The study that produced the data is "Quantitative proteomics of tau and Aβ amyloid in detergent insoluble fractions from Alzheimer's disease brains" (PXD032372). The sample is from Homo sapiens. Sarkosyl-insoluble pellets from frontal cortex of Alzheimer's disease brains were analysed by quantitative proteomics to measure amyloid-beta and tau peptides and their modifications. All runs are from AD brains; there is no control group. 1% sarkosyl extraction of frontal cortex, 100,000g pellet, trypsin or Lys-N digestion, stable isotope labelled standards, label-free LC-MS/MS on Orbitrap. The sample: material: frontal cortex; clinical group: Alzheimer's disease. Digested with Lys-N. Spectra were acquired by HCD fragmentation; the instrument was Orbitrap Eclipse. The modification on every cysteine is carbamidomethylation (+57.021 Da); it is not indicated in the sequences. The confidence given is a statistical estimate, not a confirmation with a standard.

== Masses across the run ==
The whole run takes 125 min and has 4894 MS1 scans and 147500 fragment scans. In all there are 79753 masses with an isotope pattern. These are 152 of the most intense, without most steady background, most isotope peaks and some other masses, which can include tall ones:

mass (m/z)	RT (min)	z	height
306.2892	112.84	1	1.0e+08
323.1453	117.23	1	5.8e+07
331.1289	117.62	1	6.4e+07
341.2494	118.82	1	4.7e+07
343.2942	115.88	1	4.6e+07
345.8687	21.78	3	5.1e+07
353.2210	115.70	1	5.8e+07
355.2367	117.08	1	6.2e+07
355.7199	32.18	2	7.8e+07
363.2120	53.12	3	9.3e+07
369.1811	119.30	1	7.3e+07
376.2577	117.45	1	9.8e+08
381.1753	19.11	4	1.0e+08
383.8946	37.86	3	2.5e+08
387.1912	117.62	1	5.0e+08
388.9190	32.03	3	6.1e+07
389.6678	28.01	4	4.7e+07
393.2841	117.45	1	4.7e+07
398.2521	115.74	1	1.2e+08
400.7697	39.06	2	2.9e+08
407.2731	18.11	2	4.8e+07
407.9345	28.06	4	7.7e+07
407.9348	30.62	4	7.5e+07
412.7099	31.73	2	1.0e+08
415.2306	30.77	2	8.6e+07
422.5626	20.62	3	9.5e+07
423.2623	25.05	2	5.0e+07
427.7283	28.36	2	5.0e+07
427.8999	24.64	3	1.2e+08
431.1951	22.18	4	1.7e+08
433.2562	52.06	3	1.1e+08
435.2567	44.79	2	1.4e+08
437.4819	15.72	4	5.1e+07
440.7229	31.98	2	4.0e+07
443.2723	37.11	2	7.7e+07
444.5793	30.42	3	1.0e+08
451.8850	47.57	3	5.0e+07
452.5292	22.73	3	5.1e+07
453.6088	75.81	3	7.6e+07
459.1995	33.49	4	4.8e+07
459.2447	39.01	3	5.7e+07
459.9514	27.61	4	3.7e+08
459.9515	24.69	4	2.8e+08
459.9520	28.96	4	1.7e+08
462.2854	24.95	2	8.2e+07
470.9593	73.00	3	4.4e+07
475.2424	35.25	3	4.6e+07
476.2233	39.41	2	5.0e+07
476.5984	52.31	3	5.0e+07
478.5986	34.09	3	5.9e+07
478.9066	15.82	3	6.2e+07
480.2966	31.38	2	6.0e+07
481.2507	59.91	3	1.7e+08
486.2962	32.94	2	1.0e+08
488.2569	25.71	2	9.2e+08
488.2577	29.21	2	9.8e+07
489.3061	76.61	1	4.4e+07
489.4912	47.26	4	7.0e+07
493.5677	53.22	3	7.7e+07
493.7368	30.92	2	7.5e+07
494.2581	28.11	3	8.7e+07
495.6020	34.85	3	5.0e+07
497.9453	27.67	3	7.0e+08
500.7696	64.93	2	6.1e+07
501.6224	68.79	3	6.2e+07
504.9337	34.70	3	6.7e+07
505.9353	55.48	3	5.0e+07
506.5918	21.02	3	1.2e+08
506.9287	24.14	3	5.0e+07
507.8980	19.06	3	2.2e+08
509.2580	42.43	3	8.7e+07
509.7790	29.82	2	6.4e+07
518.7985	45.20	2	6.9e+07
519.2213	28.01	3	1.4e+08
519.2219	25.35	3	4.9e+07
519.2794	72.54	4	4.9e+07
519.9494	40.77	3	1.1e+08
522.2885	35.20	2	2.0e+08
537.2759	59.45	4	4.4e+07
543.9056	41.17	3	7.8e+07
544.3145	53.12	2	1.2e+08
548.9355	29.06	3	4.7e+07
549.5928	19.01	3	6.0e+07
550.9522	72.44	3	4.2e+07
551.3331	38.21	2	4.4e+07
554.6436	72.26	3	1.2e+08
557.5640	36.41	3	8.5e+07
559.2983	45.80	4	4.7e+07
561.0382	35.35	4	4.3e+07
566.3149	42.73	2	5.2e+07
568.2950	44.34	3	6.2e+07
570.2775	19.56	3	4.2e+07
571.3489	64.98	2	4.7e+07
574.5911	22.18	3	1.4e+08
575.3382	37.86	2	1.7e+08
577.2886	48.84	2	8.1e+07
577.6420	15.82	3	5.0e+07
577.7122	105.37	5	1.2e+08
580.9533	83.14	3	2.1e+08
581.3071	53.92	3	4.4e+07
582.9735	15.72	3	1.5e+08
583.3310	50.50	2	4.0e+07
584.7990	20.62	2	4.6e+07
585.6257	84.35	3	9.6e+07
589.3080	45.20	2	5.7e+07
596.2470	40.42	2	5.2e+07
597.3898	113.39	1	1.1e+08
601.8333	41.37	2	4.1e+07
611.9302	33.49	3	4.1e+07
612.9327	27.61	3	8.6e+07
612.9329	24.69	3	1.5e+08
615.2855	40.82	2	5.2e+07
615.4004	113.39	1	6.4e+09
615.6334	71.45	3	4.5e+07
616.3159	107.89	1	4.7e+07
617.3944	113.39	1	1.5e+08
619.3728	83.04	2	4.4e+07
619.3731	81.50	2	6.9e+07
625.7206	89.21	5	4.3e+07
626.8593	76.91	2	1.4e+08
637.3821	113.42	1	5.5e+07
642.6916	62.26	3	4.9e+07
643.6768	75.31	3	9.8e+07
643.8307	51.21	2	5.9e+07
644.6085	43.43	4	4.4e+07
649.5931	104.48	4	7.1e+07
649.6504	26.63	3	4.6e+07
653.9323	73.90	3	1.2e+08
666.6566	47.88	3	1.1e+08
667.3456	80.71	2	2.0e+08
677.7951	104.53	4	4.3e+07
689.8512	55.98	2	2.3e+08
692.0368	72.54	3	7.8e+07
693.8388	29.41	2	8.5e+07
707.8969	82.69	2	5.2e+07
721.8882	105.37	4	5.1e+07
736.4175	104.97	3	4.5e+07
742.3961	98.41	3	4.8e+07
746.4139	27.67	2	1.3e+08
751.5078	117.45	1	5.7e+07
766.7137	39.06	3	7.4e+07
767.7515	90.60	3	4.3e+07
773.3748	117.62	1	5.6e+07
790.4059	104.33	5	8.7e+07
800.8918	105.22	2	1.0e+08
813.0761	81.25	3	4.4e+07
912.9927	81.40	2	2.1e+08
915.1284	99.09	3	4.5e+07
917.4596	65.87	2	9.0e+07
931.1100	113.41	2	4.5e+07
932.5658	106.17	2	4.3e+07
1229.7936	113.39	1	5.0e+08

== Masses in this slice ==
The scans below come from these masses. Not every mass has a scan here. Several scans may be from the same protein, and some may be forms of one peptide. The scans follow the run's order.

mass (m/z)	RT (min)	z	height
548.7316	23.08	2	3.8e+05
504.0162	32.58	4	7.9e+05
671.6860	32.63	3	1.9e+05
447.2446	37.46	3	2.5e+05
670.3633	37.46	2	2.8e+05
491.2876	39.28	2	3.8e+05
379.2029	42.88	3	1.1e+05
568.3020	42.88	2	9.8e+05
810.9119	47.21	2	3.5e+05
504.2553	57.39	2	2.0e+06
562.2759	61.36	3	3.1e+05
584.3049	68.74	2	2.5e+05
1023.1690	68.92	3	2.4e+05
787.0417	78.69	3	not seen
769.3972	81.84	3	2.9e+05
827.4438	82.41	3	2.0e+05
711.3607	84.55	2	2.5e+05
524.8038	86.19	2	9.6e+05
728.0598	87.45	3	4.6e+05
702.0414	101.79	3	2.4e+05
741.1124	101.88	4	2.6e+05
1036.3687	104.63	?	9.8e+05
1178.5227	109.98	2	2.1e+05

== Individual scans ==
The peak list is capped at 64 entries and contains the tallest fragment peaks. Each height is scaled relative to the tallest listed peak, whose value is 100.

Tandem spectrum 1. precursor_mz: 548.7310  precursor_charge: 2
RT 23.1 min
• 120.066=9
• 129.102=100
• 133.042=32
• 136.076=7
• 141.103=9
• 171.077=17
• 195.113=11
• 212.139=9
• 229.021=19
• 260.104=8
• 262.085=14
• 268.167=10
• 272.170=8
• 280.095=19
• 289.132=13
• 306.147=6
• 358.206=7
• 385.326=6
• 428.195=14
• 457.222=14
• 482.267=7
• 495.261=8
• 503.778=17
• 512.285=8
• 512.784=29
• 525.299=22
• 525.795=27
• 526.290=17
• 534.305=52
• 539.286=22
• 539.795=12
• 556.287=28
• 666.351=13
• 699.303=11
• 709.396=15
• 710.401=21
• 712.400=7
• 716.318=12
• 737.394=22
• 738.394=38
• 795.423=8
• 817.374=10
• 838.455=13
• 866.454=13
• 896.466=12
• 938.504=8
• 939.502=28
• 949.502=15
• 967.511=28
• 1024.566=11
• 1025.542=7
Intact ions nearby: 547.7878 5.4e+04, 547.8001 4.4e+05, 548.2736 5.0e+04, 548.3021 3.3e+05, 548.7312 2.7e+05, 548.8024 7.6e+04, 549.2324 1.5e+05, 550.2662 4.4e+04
Sequences that fit: {"KCPAVCTCT": 0.90}
Annotated peaks:
• 120.066=9 (y_1)
• 129.102=100 (?)
• 133.042=32 (imm(C(cam)))
• 136.076=7 (?)
• 141.103=9 (?)
• 171.077=17 (?)
• 195.113=11 (?)
• 212.139=9 (?)
• 229.021=19 (?)
• 260.104=8 (?)
• 262.085=14 (y_2-18)
• 268.167=10 (?)
• 272.170=8 (?)
• 280.095=19 (y_2)
• 289.132=13 (b_2)
• 306.147=6 (?)
• 358.206=7 (?)
• 385.326=6 (?)
• 428.195=14 (?)
• 457.222=14 (b_4)
• 482.267=7 (?)
• 495.261=8 (?)
• 503.778=17 (?)
• 512.285=8 (?)
• 512.784=29 (?)
• 525.299=22 (?)
• 525.795=27 (?)
• 526.290=17 (?)
• 534.305=52 (?)
• 539.286=22 (?)
• 539.795=12 (?)
• 556.287=28 (b_5)
• 666.351=13 (?)
• 699.303=11 (b_6-17)
• 709.396=15 (?)
• 710.401=21 (?)
• 712.400=7 (?)
• 716.318=12 (b_6)
• 737.394=22 (?)
• 738.394=38 (?)
• 795.423=8 (?)
• 817.374=10 (b_7)
• 838.455=13 (?)
• 866.454=13 (?)
• 896.466=12 (?)
• 938.504=8 (?)
• 939.502=28 (?)
• 949.502=15 (?)
• 967.511=28 (?)
• 1024.566=11 (?)
• 1025.542=7 (?)

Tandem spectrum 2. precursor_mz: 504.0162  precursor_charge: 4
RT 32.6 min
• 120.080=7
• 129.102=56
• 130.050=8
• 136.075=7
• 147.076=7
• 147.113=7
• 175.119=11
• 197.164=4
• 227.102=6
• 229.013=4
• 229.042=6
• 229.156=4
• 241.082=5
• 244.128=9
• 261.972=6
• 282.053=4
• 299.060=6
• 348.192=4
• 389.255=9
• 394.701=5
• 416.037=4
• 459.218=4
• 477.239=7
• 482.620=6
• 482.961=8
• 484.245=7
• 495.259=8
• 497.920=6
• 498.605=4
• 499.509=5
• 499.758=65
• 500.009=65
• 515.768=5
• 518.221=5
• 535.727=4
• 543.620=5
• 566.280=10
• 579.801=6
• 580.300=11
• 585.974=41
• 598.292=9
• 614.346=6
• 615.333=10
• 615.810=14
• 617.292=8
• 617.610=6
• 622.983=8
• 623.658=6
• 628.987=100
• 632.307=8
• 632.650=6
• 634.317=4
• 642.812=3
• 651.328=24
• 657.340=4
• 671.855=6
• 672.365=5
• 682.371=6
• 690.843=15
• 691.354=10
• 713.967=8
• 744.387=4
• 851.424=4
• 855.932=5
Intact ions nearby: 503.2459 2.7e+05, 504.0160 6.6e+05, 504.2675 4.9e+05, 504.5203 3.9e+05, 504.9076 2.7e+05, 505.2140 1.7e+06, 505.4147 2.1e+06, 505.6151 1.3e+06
Sequences that fit: {"KEQERLAQLERAEQER": 0.99}
Annotated peaks:
• 120.080=7 (?)
• 129.102=56 (?)
• 130.050=8 (?)
• 136.075=7 (?)
• 147.076=7 (?)
• 147.113=7 (?)
• 175.119=11 (y_1)
• 197.164=4 (?)
• 227.102=6 (?)
• 229.013=4 (?)
• 229.042=6 (?)
• 229.156=4 (?)
• 241.082=5 (?)
• 244.128=9 (?)
• 261.972=6 (?)
• 282.053=4 (?)
• 299.060=6 (?)
• 348.192=4 (?)
• 389.255=9 (?)
• 394.701=5 (y_6^2)
• 416.037=4 (?)
• 459.218=4 (y_7^2)
• 477.239=7 (?)
• 482.620=6 (?)
• 482.961=8 (?)
• 484.245=7 (?)
• 495.259=8 (?)
• 497.920=6 (?)
• 498.605=4 (?)
• 499.509=5 (parent-18^4)
• 499.758=65 (parent-17^4)
• 500.009=65 (parent-17^4 iso1)
• 515.768=5 (y_8^2)
• 518.221=5 (?)
• 535.727=4 (?)
• 543.620=5 (?)
• 566.280=10 (?)
• 579.801=6 (y_9^2)
• 580.300=11 (?)
• 585.974=41 (y_14^3)
• 598.292=9 (?)
• 614.346=6 (?)
• 615.333=10 (?)
• 615.810=14 (?)
• 617.292=8 (?)
• 617.610=6 (?)
• 622.983=8 (?)
• 623.658=6 (?)
• 628.987=100 (y_15^3)
• 632.307=8 (y_5)
• 632.650=6 (?)
• 634.317=4 (?)
• 642.812=3 (?)
• 651.328=24 (?)
• 657.340=4 (?)
• 671.855=6 (y_11^2)
• 672.365=5 (?)
• 682.371=6 (b_11-18^2)
• 690.843=15 (?)
• 691.354=10 (?)
• 713.967=8 (?)
• 744.387=4 (?)
• 851.424=4 (?)
• 855.932=5 (?)

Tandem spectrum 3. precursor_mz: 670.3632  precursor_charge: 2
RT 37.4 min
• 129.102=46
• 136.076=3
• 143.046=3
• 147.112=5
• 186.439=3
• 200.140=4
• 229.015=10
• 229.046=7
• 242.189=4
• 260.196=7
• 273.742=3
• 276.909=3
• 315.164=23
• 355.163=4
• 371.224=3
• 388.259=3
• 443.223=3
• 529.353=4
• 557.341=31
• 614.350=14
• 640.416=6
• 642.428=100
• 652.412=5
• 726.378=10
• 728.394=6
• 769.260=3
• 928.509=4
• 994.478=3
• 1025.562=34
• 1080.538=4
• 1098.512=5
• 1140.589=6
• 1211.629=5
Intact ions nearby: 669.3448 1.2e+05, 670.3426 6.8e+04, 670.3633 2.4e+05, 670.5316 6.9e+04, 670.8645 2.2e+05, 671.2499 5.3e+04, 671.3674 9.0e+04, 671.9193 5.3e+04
Sequences that fit: {"KADPSLNPEQLK": 0.99}
Annotated peaks:
• 129.102=46 (y_1-18)
• 136.076=3 (?)
• 143.046=3 (?)
• 147.112=5 (y_1)
• 186.439=3 (?)
• 200.140=4 (b_2)
• 229.015=10 (?)
• 229.046=7 (?)
• 242.189=4 (?)
• 260.196=7 (y_2)
• 273.742=3 (?)
• 276.909=3 (?)
• 315.164=23 (b_3)
• 355.163=4 (int(PEQ))
• 371.224=3 (y_3-17)
• 388.259=3 (y_3)
• 443.223=3 (?)
• 529.353=4 (?)
• 557.341=31 (?)
• 614.350=14 (y_5)
• 640.416=6 (?)
• 642.428=100 (?)
• 652.412=5 (?)
• 726.378=10 (b_7)
• 728.394=6 (y_6)
• 769.260=3 (?)
• 928.509=4 (y_8)
• 994.478=3 (?)
• 1025.562=34 (y_9)
• 1080.538=4 (b_10)
• 1098.512=5 (?)
• 1140.589=6 (y_10)
• 1211.629=5 (y_11)

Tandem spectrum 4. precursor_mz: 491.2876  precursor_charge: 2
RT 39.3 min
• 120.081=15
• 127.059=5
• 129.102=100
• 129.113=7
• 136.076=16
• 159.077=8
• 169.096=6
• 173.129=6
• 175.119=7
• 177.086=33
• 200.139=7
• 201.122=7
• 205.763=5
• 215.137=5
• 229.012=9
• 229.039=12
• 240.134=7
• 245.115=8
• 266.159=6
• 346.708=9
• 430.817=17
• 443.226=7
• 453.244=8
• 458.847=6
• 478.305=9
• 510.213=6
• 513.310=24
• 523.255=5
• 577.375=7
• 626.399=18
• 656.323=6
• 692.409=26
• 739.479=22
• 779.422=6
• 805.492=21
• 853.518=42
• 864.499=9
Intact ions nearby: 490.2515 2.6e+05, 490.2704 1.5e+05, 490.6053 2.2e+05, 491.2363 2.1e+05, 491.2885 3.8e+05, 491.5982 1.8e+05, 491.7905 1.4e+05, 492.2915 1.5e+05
Sequences that fit: {"KHVIVDLSA": 0.99}
Annotated peaks:
• 120.081=15 (?)
• 127.059=5 (?)
• 129.102=100 (?)
• 129.113=7 (?)
• 136.076=16 (?)
• 159.077=8 (y_2-18)
• 169.096=6 (?)
• 173.129=6 (?)
• 175.119=7 (?)
• 177.086=33 (y_2)
• 200.139=7 (?)
• 201.122=7 (?)
• 205.763=5 (?)
• 215.137=5 (?)
• 229.012=9 (?)
• 229.039=12 (?)
• 240.134=7 (?)
• 245.115=8 (?)
• 266.159=6 (b_2)
• 346.708=9 (b_6^2)
• 430.817=17 (?)
• 443.226=7 (?)
• 453.244=8 (?)
• 458.847=6 (?)
• 478.305=9 (b_4)
• 510.213=6 (?)
• 513.310=24 (?)
• 523.255=5 (?)
• 577.375=7 (b_5)
• 626.399=18 (?)
• 656.323=6 (?)
• 692.409=26 (b_6)
• 739.479=22 (?)
• 779.422=6 (?)
• 805.492=21 (b_7)
• 853.518=42 (?)
• 864.499=9 (?)

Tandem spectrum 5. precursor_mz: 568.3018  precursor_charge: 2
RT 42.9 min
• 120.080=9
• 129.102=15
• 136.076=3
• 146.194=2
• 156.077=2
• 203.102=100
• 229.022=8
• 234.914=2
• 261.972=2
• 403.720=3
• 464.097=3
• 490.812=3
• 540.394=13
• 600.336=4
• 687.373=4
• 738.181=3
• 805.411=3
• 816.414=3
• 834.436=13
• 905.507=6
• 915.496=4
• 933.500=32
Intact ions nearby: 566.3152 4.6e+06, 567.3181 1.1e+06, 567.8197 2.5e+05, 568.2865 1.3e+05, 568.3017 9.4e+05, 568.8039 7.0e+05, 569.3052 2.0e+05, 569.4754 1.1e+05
Sequences that fit: {"KKDIDSFVPS": 0.90}
Annotated peaks:
• 120.080=9 (imm(F))
• 129.102=15 (?)
• 136.076=3 (?)
• 146.194=2 (?)
• 156.077=2 (?)
• 203.102=100 (y_2)
• 229.022=8 (?)
• 234.914=2 (?)
• 261.972=2 (?)
• 403.720=3 (?)
• 464.097=3 (?)
• 490.812=3 (?)
• 540.394=13 (?)
• 600.336=4 (b_5)
• 687.373=4 (b_6)
• 738.181=3 (?)
• 805.411=3 (?)
• 816.414=3 (b_7-18)
• 834.436=13 (b_7)
• 905.507=6 (a_8)
• 915.496=4 (b_8-18)
• 933.500=32 (b_8)

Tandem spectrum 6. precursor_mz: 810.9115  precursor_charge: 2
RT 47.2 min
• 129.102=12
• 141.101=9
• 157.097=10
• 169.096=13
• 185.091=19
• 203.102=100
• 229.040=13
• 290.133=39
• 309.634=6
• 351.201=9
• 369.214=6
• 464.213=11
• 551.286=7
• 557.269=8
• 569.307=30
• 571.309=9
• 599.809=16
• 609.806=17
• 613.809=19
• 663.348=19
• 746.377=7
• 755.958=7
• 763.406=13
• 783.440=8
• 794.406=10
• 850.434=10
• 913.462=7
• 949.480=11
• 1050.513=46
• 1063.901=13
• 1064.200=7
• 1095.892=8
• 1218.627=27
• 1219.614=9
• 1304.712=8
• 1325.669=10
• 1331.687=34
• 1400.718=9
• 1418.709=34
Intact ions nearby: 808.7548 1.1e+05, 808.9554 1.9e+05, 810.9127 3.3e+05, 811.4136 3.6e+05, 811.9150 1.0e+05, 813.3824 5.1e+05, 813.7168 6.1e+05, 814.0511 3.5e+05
Sequences that fit: {"KAGGSPAPGPETPAISPS": 0.90}
Annotated peaks:
• 129.102=12 (?)
• 141.101=9 (int(PA-28))
• 157.097=10 (?)
• 169.096=13 (int(PA))
• 185.091=19 (y_2-18)
• 203.102=100 (y_2)
• 229.040=13 (?)
• 290.133=39 (y_3)
• 309.634=6 (?)
• 351.201=9 (?)
• 369.214=6 (int(PAIS))
• 464.213=11 (?)
• 551.286=7 (b_7-18)
• 557.269=8 (?)
• 569.307=30 (b_7)
• 571.309=9 (y_6)
• 599.809=16 (?)
• 609.806=17 (b_14^2)
• 613.809=19 (?)
• 663.348=19 (?)
• 746.377=7 (?)
• 755.958=7 (?)
• 763.406=13 (?)
• 783.440=8 (?)
• 794.406=10 (?)
• 850.434=10 (?)
• 913.462=7 (?)
• 949.480=11 (b_11)
• 1050.513=46 (b_12)
• 1063.901=13 (?)
• 1064.200=7 (?)
• 1095.892=8 (?)
• 1218.627=27 (b_14)
• 1219.614=9 (?)
• 1304.712=8 (?)
• 1325.669=10 (?)
• 1331.687=34 (b_15)
• 1400.718=9 (b_16-18)
• 1418.709=34 (b_16)

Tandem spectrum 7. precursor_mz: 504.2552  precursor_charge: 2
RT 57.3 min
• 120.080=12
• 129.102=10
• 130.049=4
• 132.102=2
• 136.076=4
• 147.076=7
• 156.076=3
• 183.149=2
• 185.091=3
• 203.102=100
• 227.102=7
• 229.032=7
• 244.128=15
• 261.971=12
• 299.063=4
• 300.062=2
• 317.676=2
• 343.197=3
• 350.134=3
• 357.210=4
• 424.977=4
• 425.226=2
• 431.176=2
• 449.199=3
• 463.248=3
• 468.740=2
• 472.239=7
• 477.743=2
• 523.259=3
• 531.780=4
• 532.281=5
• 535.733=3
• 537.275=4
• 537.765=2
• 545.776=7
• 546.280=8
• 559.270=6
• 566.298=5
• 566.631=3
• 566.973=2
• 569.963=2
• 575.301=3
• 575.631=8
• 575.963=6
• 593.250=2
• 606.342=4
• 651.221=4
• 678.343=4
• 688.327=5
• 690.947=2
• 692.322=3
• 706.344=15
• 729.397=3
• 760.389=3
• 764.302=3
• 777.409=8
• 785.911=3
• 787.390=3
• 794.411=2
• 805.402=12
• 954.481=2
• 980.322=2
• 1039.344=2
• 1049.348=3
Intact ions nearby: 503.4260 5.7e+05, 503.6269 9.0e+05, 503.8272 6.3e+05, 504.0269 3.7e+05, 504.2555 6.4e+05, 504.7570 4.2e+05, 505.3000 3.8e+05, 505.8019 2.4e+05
Compared with scan 5, the neutral mass is about 128.09 Da lighter. The peaks in common include that scan's y_2. Moved by the same mass: that scan's b_5 to 472.239 (b_4 here), b_6 to 559.270 (b_5 here), b_7 to 706.344 (b_6 here), b_8 to 805.402 (b_7 here).
Sequences that fit: {"KDIDSFVPS": 0.99}
Annotated peaks:
• 120.080=12 (imm(F))
• 129.102=10 (?)
• 130.049=4 (?)
• 132.102=2 (?)
• 136.076=4 (?)
• 147.076=7 (?)
• 156.076=3 (?)
• 183.149=2 (?)
• 185.091=3 (y_2-18)
• 203.102=100 (y_2)
• 227.102=7 (b_2-17)
• 229.032=7 (?)
• 244.128=15 (b_2)
• 261.971=12 (?)
• 299.063=4 (?)
• 300.062=2 (?)
• 317.676=2 (?)
• 343.197=3 (?)
• 350.134=3 (int(DSF))
• 357.210=4 (b_3)
• 424.977=4 (?)
• 425.226=2 (?)
• 431.176=2 (int(DIDS))
• 449.199=3 (int(DSFV))
• 463.248=3 (?)
• 468.740=2 (?)
• 472.239=7 (b_4)
• 477.743=2 (?)
• 523.259=3 (?)
• 531.780=4 (?)
• 532.281=5 (?)
• 535.733=3 (?)
• 537.275=4 (?)
• 537.765=2 (?)
• 545.776=7 (?)
• 546.280=8 (?)
• 559.270=6 (b_5)
• 566.298=5 (?)
• 566.631=3 (?)
• 566.973=2 (?)
• 569.963=2 (?)
• 575.301=3 (?)
• 575.631=8 (?)
• 575.963=6 (?)
• 593.250=2 (?)
• 606.342=4 (?)
• 651.221=4 (?)
• 678.343=4 (a_6)
• 688.327=5 (b_6-18)
• 690.947=2 (?)
• 692.322=3 (?)
• 706.344=15 (b_6)
• 729.397=3 (?)
• 760.389=3 (?)
• 764.302=3 (?)
• 777.409=8 (a_7)
• 785.911=3 (?)
• 787.390=3 (b_7-18)
• 794.411=2 (?)
• 805.402=12 (b_7)
• 954.481=2 (?)
• 980.322=2 (?)
• 1039.344=2 (?)
• 1049.348=3 (?)

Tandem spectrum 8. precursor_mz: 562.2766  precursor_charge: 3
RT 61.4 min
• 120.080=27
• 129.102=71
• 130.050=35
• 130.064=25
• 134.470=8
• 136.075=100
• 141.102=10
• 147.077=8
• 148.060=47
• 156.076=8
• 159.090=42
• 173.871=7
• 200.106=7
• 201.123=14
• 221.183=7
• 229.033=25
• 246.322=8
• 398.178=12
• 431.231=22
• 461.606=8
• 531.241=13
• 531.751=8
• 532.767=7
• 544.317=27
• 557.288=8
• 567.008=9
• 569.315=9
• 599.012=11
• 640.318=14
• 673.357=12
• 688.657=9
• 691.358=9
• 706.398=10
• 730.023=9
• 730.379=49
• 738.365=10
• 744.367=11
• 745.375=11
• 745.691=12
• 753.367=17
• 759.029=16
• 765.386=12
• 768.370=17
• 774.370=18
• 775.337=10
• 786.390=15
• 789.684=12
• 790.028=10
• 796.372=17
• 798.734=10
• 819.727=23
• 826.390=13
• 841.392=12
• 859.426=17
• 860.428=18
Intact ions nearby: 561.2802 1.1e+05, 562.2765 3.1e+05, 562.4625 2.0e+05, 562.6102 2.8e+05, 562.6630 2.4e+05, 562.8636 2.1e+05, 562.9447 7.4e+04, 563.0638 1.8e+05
Sequences that fit: {"KNPGGWWEGELQARG": 0.90}
Annotated peaks:
• 120.080=27 (?)
• 129.102=71 (?)
• 130.050=35 (?)
• 130.064=25 (?)
• 134.470=8 (?)
• 136.075=100 (?)
• 141.102=10 (?)
• 147.077=8 (?)
• 148.060=47 (?)
• 156.076=8 (?)
• 159.090=42 (imm(W))
• 173.871=7 (?)
• 200.106=7 (?)
• 201.123=14 (?)
• 221.183=7 (?)
• 229.033=25 (?)
• 246.322=8 (?)
• 398.178=12 (?)
• 431.231=22 (y_4)
• 461.606=8 (?)
• 531.241=13 (?)
• 531.751=8 (?)
• 532.767=7 (?)
• 544.317=27 (y_5)
• 557.288=8 (?)
• 567.008=9 (?)
• 569.315=9 (?)
• 599.012=11 (?)
• 640.318=14 (b_6)
• 673.357=12 (y_6)
• 688.657=9 (?)
• 691.358=9 (?)
• 706.398=10 (?)
• 730.023=9 (?)
• 730.379=49 (y_7)
• 738.365=10 (?)
• 744.367=11 (?)
• 745.375=11 (?)
• 745.691=12 (?)
• 753.367=17 (?)
• 759.029=16 (?)
• 765.386=12 (?)
• 768.370=17 (?)
• 774.370=18 (?)
• 775.337=10 (?)
• 786.390=15 (?)
• 789.684=12 (?)
• 790.028=10 (?)
• 796.372=17 (b_14-18^2)
• 798.734=10 (?)
• 819.727=23 (?)
• 826.390=13 (b_7)
• 841.392=12 (?)
• 859.426=17 (y_8)
• 860.428=18 (y_8 iso1)

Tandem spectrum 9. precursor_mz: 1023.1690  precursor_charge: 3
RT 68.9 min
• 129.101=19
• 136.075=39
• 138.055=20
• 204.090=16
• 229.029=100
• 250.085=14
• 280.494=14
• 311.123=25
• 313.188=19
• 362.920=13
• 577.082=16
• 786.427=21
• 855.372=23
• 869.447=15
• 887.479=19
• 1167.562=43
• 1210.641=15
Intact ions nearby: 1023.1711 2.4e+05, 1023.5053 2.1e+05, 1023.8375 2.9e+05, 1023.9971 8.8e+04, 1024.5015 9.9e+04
Sequences that fit: {"KATDGVTLTGINQTGDQSLPSKPSSVSSYE": 0.60}
Annotated peaks:
• 129.101=19 (?)
• 136.075=39 (imm(Y))
• 138.055=20 (?)
• 204.090=16 (?)
• 229.029=100 (?)
• 250.085=14 (?)
• 280.494=14 (?)
• 311.123=25 (y_2)
• 313.188=19 (int(PSK))
• 362.920=13 (?)
• 577.082=16 (?)
• 786.427=21 (b_8)
• 855.372=23 (y_8)
• 869.447=15 (?)
• 887.479=19 (b_9)
• 1167.562=43 (y_11)
• 1210.641=15 (?)

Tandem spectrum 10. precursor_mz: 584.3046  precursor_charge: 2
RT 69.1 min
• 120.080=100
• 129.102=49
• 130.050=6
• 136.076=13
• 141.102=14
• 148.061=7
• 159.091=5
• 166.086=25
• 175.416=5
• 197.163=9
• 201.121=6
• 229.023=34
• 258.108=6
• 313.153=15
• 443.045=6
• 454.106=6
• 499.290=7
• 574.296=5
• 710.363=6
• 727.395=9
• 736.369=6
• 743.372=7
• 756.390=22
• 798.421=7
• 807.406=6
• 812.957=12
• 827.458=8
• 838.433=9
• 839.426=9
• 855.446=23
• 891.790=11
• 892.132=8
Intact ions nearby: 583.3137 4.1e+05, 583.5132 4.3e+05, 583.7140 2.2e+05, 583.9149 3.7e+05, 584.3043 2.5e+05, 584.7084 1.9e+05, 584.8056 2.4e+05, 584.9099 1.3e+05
Sequences that fit: {"KLQEQEVFF": 0.99}
Annotated peaks:
• 120.080=100 (imm(F))
• 129.102=49 (?)
• 130.050=6 (?)
• 136.076=13 (?)
• 141.102=14 (?)
• 148.061=7 (?)
• 159.091=5 (?)
• 166.086=25 (y_1)
• 175.416=5 (?)
• 197.163=9 (?)
• 201.121=6 (?)
• 229.023=34 (?)
• 258.108=6 (int(QE))
• 313.153=15 (y_2)
• 443.045=6 (?)
• 454.106=6 (?)
• 499.290=7 (b_4)
• 574.296=5 (?)
• 710.363=6 (?)
• 727.395=9 (?)
• 736.369=6 (?)
• 743.372=7 (?)
• 756.390=22 (b_6)
• 798.421=7 (?)
• 807.406=6 (?)
• 812.957=12 (?)
• 827.458=8 (a_7)
• 838.433=9 (b_7-17)
• 839.426=9 (?)
• 855.446=23 (b_7)
• 891.790=11 (?)
• 892.132=8 (?)

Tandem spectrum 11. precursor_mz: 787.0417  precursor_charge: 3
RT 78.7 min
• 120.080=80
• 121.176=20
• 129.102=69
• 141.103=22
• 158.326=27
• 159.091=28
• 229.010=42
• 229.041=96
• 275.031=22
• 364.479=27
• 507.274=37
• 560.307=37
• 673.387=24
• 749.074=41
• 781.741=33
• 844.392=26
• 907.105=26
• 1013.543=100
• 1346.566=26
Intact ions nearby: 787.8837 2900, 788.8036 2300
Sequences that fit: {"KGEWVDESQTGEPGWLGGELKG": 0.60}
Annotated peaks:
• 120.080=80 (?)
• 121.176=20 (?)
• 129.102=69 (?)
• 141.103=22 (?)
• 158.326=27 (?)
• 159.091=28 (imm(W))
• 229.010=42 (?)
• 229.041=96 (?)
• 275.031=22 (?)
• 364.479=27 (?)
• 507.274=37 (y_10^2)
• 560.307=37 (y_6)
• 673.387=24 (y_7)
• 749.074=41 (?)
• 781.741=33 (?)
• 844.392=26 (b_7)
• 907.105=26 (?)
• 1013.543=100 (y_10)
• 1346.566=26 (b_12)

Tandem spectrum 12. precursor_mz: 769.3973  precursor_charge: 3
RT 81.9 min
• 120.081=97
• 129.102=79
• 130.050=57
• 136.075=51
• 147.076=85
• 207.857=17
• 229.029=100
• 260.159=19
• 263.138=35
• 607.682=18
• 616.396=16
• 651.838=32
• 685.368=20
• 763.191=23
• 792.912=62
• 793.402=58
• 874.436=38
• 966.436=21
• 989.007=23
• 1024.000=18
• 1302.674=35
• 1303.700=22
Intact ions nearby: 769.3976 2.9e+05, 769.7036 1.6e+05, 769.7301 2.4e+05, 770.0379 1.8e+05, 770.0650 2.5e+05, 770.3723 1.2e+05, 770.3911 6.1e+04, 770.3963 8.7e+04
Sequences that fit: {"KGRLDN[Deamidated]GQVGLYPANYVEAIQ": 0.80}
Annotated peaks:
• 120.081=97 (?)
• 129.102=79 (?)
• 130.050=57 (y_1-17)
• 136.075=51 (imm(Y))
• 147.076=85 (y_1)
• 207.857=17 (?)
• 229.029=100 (?)
• 260.159=19 (y_2)
• 263.138=35 (int(YV))
• 607.682=18 (?)
• 616.396=16 (?)
• 651.838=32 (b_12^2)
• 685.368=20 (b_6)
• 763.191=23 (?)
• 792.912=62 (b_15^2)
• 793.402=58 (?)
• 874.436=38 (b_16^2)
• 966.436=21 (?)
• 989.007=23 (?)
• 1024.000=18 (b_19^2)
• 1302.674=35 (b_12)
• 1303.700=22 (?)

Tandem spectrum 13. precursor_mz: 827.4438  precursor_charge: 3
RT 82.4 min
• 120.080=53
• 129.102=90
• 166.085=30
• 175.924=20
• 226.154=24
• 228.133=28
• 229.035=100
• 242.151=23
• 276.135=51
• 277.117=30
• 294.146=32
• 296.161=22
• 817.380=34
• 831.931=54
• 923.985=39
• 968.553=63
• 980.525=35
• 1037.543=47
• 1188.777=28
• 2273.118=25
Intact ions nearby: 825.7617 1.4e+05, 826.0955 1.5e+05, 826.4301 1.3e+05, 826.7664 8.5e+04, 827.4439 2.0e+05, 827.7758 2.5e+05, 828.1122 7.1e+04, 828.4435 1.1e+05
Sequences that fit: {"KGLVNLQSGAPKPEENPSLNIQF": 0.90}
Annotated peaks:
• 120.080=53 (imm(F))
• 129.102=90 (?)
• 166.085=30 (y_1)
• 175.924=20 (?)
• 226.154=24 (int(PK))
• 228.133=28 (int(NL))
• 229.035=100 (?)
• 242.151=23 (int(LQ))
• 276.135=51 (y_2-18)
• 277.117=30 (y_2-17)
• 294.146=32 (y_2)
• 296.161=22 (?)
• 817.380=34 (?)
• 831.931=54 (b_16^2)
• 923.985=39 (b_18^2)
• 968.553=63 (b_10)
• 980.525=35 (b_19^2)
• 1037.543=47 (b_20^2)
• 1188.777=28 (?)
• 2273.118=25 (?)

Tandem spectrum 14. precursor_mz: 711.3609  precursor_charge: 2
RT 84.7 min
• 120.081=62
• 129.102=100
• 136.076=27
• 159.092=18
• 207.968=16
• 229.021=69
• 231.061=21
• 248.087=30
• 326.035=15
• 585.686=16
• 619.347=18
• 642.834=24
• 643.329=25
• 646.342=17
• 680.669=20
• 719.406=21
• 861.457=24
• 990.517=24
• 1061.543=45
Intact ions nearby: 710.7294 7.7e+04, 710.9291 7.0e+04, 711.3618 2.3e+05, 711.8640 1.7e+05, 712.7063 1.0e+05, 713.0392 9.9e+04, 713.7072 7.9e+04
Sequences that fit: {"KTLEFELEALND": 0.90}
Annotated peaks:
• 120.081=62 (imm(F))
• 129.102=100 (?)
• 136.076=27 (?)
• 159.092=18 (?)
• 207.968=16 (?)
• 229.021=69 (?)
• 231.061=21 (y_2-17)
• 248.087=30 (y_2)
• 326.035=15 (?)
• 585.686=16 (?)
• 619.347=18 (b_5)
• 642.834=24 (?)
• 643.329=25 (?)
• 646.342=17 (?)
• 680.669=20 (?)
• 719.406=21 (?)
• 861.457=24 (b_7)
• 990.517=24 (b_8)
• 1061.543=45 (b_9)

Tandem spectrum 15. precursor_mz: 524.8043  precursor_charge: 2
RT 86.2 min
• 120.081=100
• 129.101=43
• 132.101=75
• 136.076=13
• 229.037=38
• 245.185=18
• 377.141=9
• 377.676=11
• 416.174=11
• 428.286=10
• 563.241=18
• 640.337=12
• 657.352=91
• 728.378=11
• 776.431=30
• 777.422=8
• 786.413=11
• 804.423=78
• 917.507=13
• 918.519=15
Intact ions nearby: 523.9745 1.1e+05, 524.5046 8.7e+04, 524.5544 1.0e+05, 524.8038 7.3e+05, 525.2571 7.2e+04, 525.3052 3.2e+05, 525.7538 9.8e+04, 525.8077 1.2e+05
Sequences that fit: {"KISVNDFII": 0.99}
Annotated peaks:
• 120.081=100 (imm(F))
• 129.101=43 (?)
• 132.101=75 (y_1)
• 136.076=13 (?)
• 229.037=38 (?)
• 245.185=18 (y_2)
• 377.141=9 (?)
• 377.676=11 (?)
• 416.174=11 (int(SVND))
• 428.286=10 (b_4)
• 563.241=18 (?)
• 640.337=12 (?)
• 657.352=91 (b_6)
• 728.378=11 (?)
• 776.431=30 (a_7)
• 777.422=8 (?)
• 786.413=11 (b_7-18)
• 804.423=78 (b_7)
• 917.507=13 (b_8)
• 918.519=15 (?)

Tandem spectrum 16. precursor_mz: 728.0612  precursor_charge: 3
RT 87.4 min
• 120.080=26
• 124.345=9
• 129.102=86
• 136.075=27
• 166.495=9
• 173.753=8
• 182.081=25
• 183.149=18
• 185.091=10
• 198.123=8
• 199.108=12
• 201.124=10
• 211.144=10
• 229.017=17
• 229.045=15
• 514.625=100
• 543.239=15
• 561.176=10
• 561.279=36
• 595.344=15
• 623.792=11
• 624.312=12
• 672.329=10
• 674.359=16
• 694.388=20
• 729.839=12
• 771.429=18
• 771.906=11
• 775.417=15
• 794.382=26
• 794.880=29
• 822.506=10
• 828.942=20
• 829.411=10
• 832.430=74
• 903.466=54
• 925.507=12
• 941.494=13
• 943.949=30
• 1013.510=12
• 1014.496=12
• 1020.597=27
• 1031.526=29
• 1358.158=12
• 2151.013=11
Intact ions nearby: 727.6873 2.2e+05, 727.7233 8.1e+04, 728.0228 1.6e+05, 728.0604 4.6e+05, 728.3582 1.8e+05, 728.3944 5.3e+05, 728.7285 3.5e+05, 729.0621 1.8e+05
Sequences that fit: {"KVPLPSLSPTMQAGTIARWE": 0.90}
Annotated peaks:
• 120.080=26 (?)
• 124.345=9 (?)
• 129.102=86 (?)
• 136.075=27 (?)
• 166.495=9 (?)
• 173.753=8 (?)
• 182.081=25 (?)
• 183.149=18 (?)
• 185.091=10 (?)
• 198.123=8 (?)
• 199.108=12 (?)
• 201.124=10 (?)
• 211.144=10 (b_2-17)
• 229.017=17 (?)
• 229.045=15 (?)
• 514.625=100 (?)
• 543.239=15 (?)
• 561.176=10 (?)
• 561.279=36 (y_4)
• 595.344=15 (int(PLPSLS))
• 623.792=11 (y_11-17^2)
• 624.312=12 (?)
• 672.329=10 (y_12-17^2)
• 674.359=16 (y_5)
• 694.388=20 (?)
• 729.839=12 (?)
• 771.429=18 (?)
• 771.906=11 (?)
• 775.417=15 (y_6)
• 794.382=26 (?)
• 794.880=29 (?)
• 822.506=10 (b_8)
• 828.942=20 (?)
• 829.411=10 (?)
• 832.430=74 (y_7)
• 903.466=54 (y_8)
• 925.507=12 (?)
• 941.494=13 (?)
• 943.949=30 (?)
• 1013.510=12 (y_9-18)
• 1014.496=12 (y_9-17)
• 1020.597=27 (b_10)
• 1031.526=29 (y_9)
• 1358.158=12 (?)
• 2151.013=11 (?)

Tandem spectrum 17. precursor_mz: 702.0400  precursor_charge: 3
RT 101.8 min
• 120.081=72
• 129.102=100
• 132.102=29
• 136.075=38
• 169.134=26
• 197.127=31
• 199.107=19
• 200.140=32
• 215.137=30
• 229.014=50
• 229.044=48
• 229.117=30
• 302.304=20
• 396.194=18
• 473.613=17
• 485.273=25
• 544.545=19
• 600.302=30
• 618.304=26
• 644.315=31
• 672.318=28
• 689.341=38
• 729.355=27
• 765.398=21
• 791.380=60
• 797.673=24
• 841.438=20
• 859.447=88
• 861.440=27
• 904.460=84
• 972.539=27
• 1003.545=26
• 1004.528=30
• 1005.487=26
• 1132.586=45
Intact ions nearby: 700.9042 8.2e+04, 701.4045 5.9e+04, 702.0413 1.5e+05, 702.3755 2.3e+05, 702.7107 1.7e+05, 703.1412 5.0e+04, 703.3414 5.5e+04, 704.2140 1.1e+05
Sequences that fit: {"KNICQFLVEIGLAKDDQL": 0.99}
Annotated peaks:
• 120.081=72 (imm(F))
• 129.102=100 (?)
• 132.102=29 (y_1)
• 136.075=38 (?)
• 169.134=26 (?)
• 197.127=31 (?)
• 199.107=19 (?)
• 200.140=32 (int(AK))
• 215.137=30 (?)
• 229.014=50 (?)
• 229.044=48 (?)
• 229.117=30 (int(VE))
• 302.304=20 (?)
• 396.194=18 (b_6^2)
• 473.613=17 (?)
• 485.273=25 (?)
• 544.545=19 (?)
• 600.302=30 (y_5-18)
• 618.304=26 (y_5)
• 644.315=31 (b_5)
• 672.318=28 (y_6-17)
• 689.341=38 (y_6)
• 729.355=27 (?)
• 765.398=21 (?)
• 791.380=60 (b_6)
• 797.673=24 (?)
• 841.438=20 (y_8-18)
• 859.447=88 (y_8)
• 861.440=27 (?)
• 904.460=84 (b_7)
• 972.539=27 (y_9)
• 1003.545=26 (b_8)
• 1004.528=30 (?)
• 1005.487=26 (?)
• 1132.586=45 (b_9)

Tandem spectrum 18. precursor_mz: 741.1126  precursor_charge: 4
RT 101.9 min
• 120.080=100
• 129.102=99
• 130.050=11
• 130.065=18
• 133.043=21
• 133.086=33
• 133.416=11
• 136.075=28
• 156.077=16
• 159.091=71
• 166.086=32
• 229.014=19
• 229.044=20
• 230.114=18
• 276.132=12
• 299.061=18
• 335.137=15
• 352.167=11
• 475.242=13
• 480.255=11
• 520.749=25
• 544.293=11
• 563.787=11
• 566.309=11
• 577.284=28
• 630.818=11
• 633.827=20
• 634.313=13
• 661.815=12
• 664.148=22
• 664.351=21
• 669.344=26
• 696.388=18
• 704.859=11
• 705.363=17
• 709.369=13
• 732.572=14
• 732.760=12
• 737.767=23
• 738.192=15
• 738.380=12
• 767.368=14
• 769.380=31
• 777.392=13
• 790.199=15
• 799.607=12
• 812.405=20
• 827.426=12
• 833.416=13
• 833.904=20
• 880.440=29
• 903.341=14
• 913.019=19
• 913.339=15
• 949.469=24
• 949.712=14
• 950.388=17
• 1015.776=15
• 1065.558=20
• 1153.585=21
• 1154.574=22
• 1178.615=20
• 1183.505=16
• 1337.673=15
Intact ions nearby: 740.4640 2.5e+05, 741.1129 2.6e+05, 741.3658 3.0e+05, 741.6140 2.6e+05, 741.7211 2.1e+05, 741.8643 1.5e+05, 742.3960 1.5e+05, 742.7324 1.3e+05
Sequences that fit: {"KHPDSTTLCLIAAEAGLSEEETQKWF": 0.99}
Annotated peaks:
• 120.080=100 (imm(F))
• 129.102=99 (?)
• 130.050=11 (?)
• 130.065=18 (?)
• 133.043=21 (imm(C(cam)))
• 133.086=33 (?)
• 133.416=11 (?)
• 136.075=28 (?)
• 156.077=16 (?)
• 159.091=71 (imm(W))
• 166.086=32 (y_1)
• 229.014=19 (?)
• 229.044=20 (?)
• 230.114=18 (?)
• 276.132=12 (?)
• 299.061=18 (?)
• 335.137=15 (?)
• 352.167=11 (y_2)
• 475.242=13 (?)
• 480.255=11 (y_3)
• 520.749=25 (b_9^2)
• 544.293=11 (?)
• 563.787=11 (?)
• 566.309=11 (?)
• 577.284=28 (b_10^2)
• 630.818=11 (?)
• 633.827=20 (b_11^2)
• 634.313=13 (?)
• 661.815=12 (?)
• 664.148=22 (?)
• 664.351=21 (?)
• 669.344=26 (b_12^2)
• 696.388=18 (?)
• 704.859=11 (b_13^2)
• 705.363=17 (b_13^2 iso1)
• 709.369=13 (y_5)
• 732.572=14 (?)
• 732.760=12 (?)
• 737.767=23 (?)
• 738.192=15 (?)
• 738.380=12 (?)
• 767.368=14 (b_7)
• 769.380=31 (b_14^2)
• 777.392=13 (?)
• 790.199=15 (?)
• 799.607=12 (?)
• 812.405=20 (?)
• 827.426=12 (?)
• 833.416=13 (b_16^2)
• 833.904=20 (?)
• 880.440=29 (b_8)
• 903.341=14 (?)
• 913.019=19 (?)
• 913.339=15 (?)
• 949.469=24 (?)
• 949.712=14 (?)
• 950.388=17 (?)
• 1015.776=15 (?)
• 1065.558=20 (?)
• 1153.585=21 (b_10)
• 1154.574=22 (?)
• 1178.615=20 (?)
• 1183.505=16 (y_9)
• 1337.673=15 (b_12)

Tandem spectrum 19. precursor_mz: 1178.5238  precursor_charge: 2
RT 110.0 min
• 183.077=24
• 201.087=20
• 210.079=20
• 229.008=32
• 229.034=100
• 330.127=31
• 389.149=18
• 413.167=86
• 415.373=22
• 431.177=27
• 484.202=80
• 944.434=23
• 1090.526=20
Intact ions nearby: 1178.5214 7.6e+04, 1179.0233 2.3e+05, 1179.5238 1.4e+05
Sequences that fit: {"[Acetyl]-SAETASGPTEDQVEILEYNFN": 0.60}
Annotated peaks:
• 183.077=24 (b_2-18)
• 201.087=20 (b_2)
• 210.079=20 (?)
• 229.008=32 (?)
• 229.034=100 (?)
• 330.127=31 (b_3)
• 389.149=18 (?)
• 413.167=86 (b_4-18)
• 415.373=22 (?)
• 431.177=27 (b_4)
• 484.202=80 (b_5-18)
• 944.434=23 (?)
• 1090.526=20 (?)

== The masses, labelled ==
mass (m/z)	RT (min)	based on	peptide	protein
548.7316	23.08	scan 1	KCPAVCTCT	LGI1
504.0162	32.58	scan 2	KEQERLAQLERAEQER	ITSN1
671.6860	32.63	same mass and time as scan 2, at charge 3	KEQERLAQLERAEQER	ITSN1
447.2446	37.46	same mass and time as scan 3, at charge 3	KADPSLNPEQLK	PACSIN2
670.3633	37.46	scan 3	KADPSLNPEQLK	PACSIN2
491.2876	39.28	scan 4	KHVIVDLSA	LGI1
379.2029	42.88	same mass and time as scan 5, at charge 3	KKDIDSFVPS	DLAT
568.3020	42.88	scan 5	KKDIDSFVPS	DLAT
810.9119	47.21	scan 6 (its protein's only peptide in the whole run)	KAGGSPAPGPETPAISPS	DUT (rests on one peptide)
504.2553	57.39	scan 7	KDIDSFVPS	DLAT
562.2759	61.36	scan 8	KNPGGWWEGELQARG	ITSN1
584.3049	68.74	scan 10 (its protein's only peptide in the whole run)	KLQEQEVFF	SLK (rests on one peptide)
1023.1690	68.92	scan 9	KATDGVTLTGINQTGDQSLPSKPSSVSSYE (uncertain)	a variant or close relative of PACSIN2, if the peptide is right
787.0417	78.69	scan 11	KGEWVDESQTGEPGWLGGELKG (uncertain)	ITSN1, if the peptide is right
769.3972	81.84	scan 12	KGRLDN[Deamidated]GQVGLYPANYVEAIQ (uncertain)	PACSIN2, if the peptide is right
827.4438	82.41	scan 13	KGLVNLQSGAPKPEENPSLNIQF	AP3M1
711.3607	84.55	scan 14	KTLEFELEALND	ITSN1
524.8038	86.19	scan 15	KISVNDFII	DLAT
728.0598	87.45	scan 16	KVPLPSLSPTMQAGTIARWE	DLAT
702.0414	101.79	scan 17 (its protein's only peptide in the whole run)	KNICQFLVEIGLAKDDQL	EIF1 (rests on one peptide)
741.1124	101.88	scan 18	KHPDSTTLCLIAAEAGLSEEETQKWF	HOPX
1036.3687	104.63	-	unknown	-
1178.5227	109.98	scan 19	[Acetyl]-SAETASGPTEDQVEILEYNFN (uncertain)	HOPX, if the peptide is right

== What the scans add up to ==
- Scans 1 and 4: 2 peptides of Leucine-rich glioma-inactivated protein 1 (LGI1, O95970). These scans cover residues 41-49 and 549-557 of its 557 residues.
- Scans 2, 8 and 14: 3 peptides of Intersectin-1 (ITSN1, Q15811). These scans cover residues 378-393, 476-487 and 1106-1120 of its 1721 residues. Scan 11 may belong here too.
- Scans 5, 7, 15 and 16: 4 peptides of Dihydrolipoyllysine-residue acetyltransferase component of pyruvate dehydrogenase complex, mitochondrial (DLAT, P10515). These scans cover residues 93-112, 386-395 and 473-481 of its 647 residues.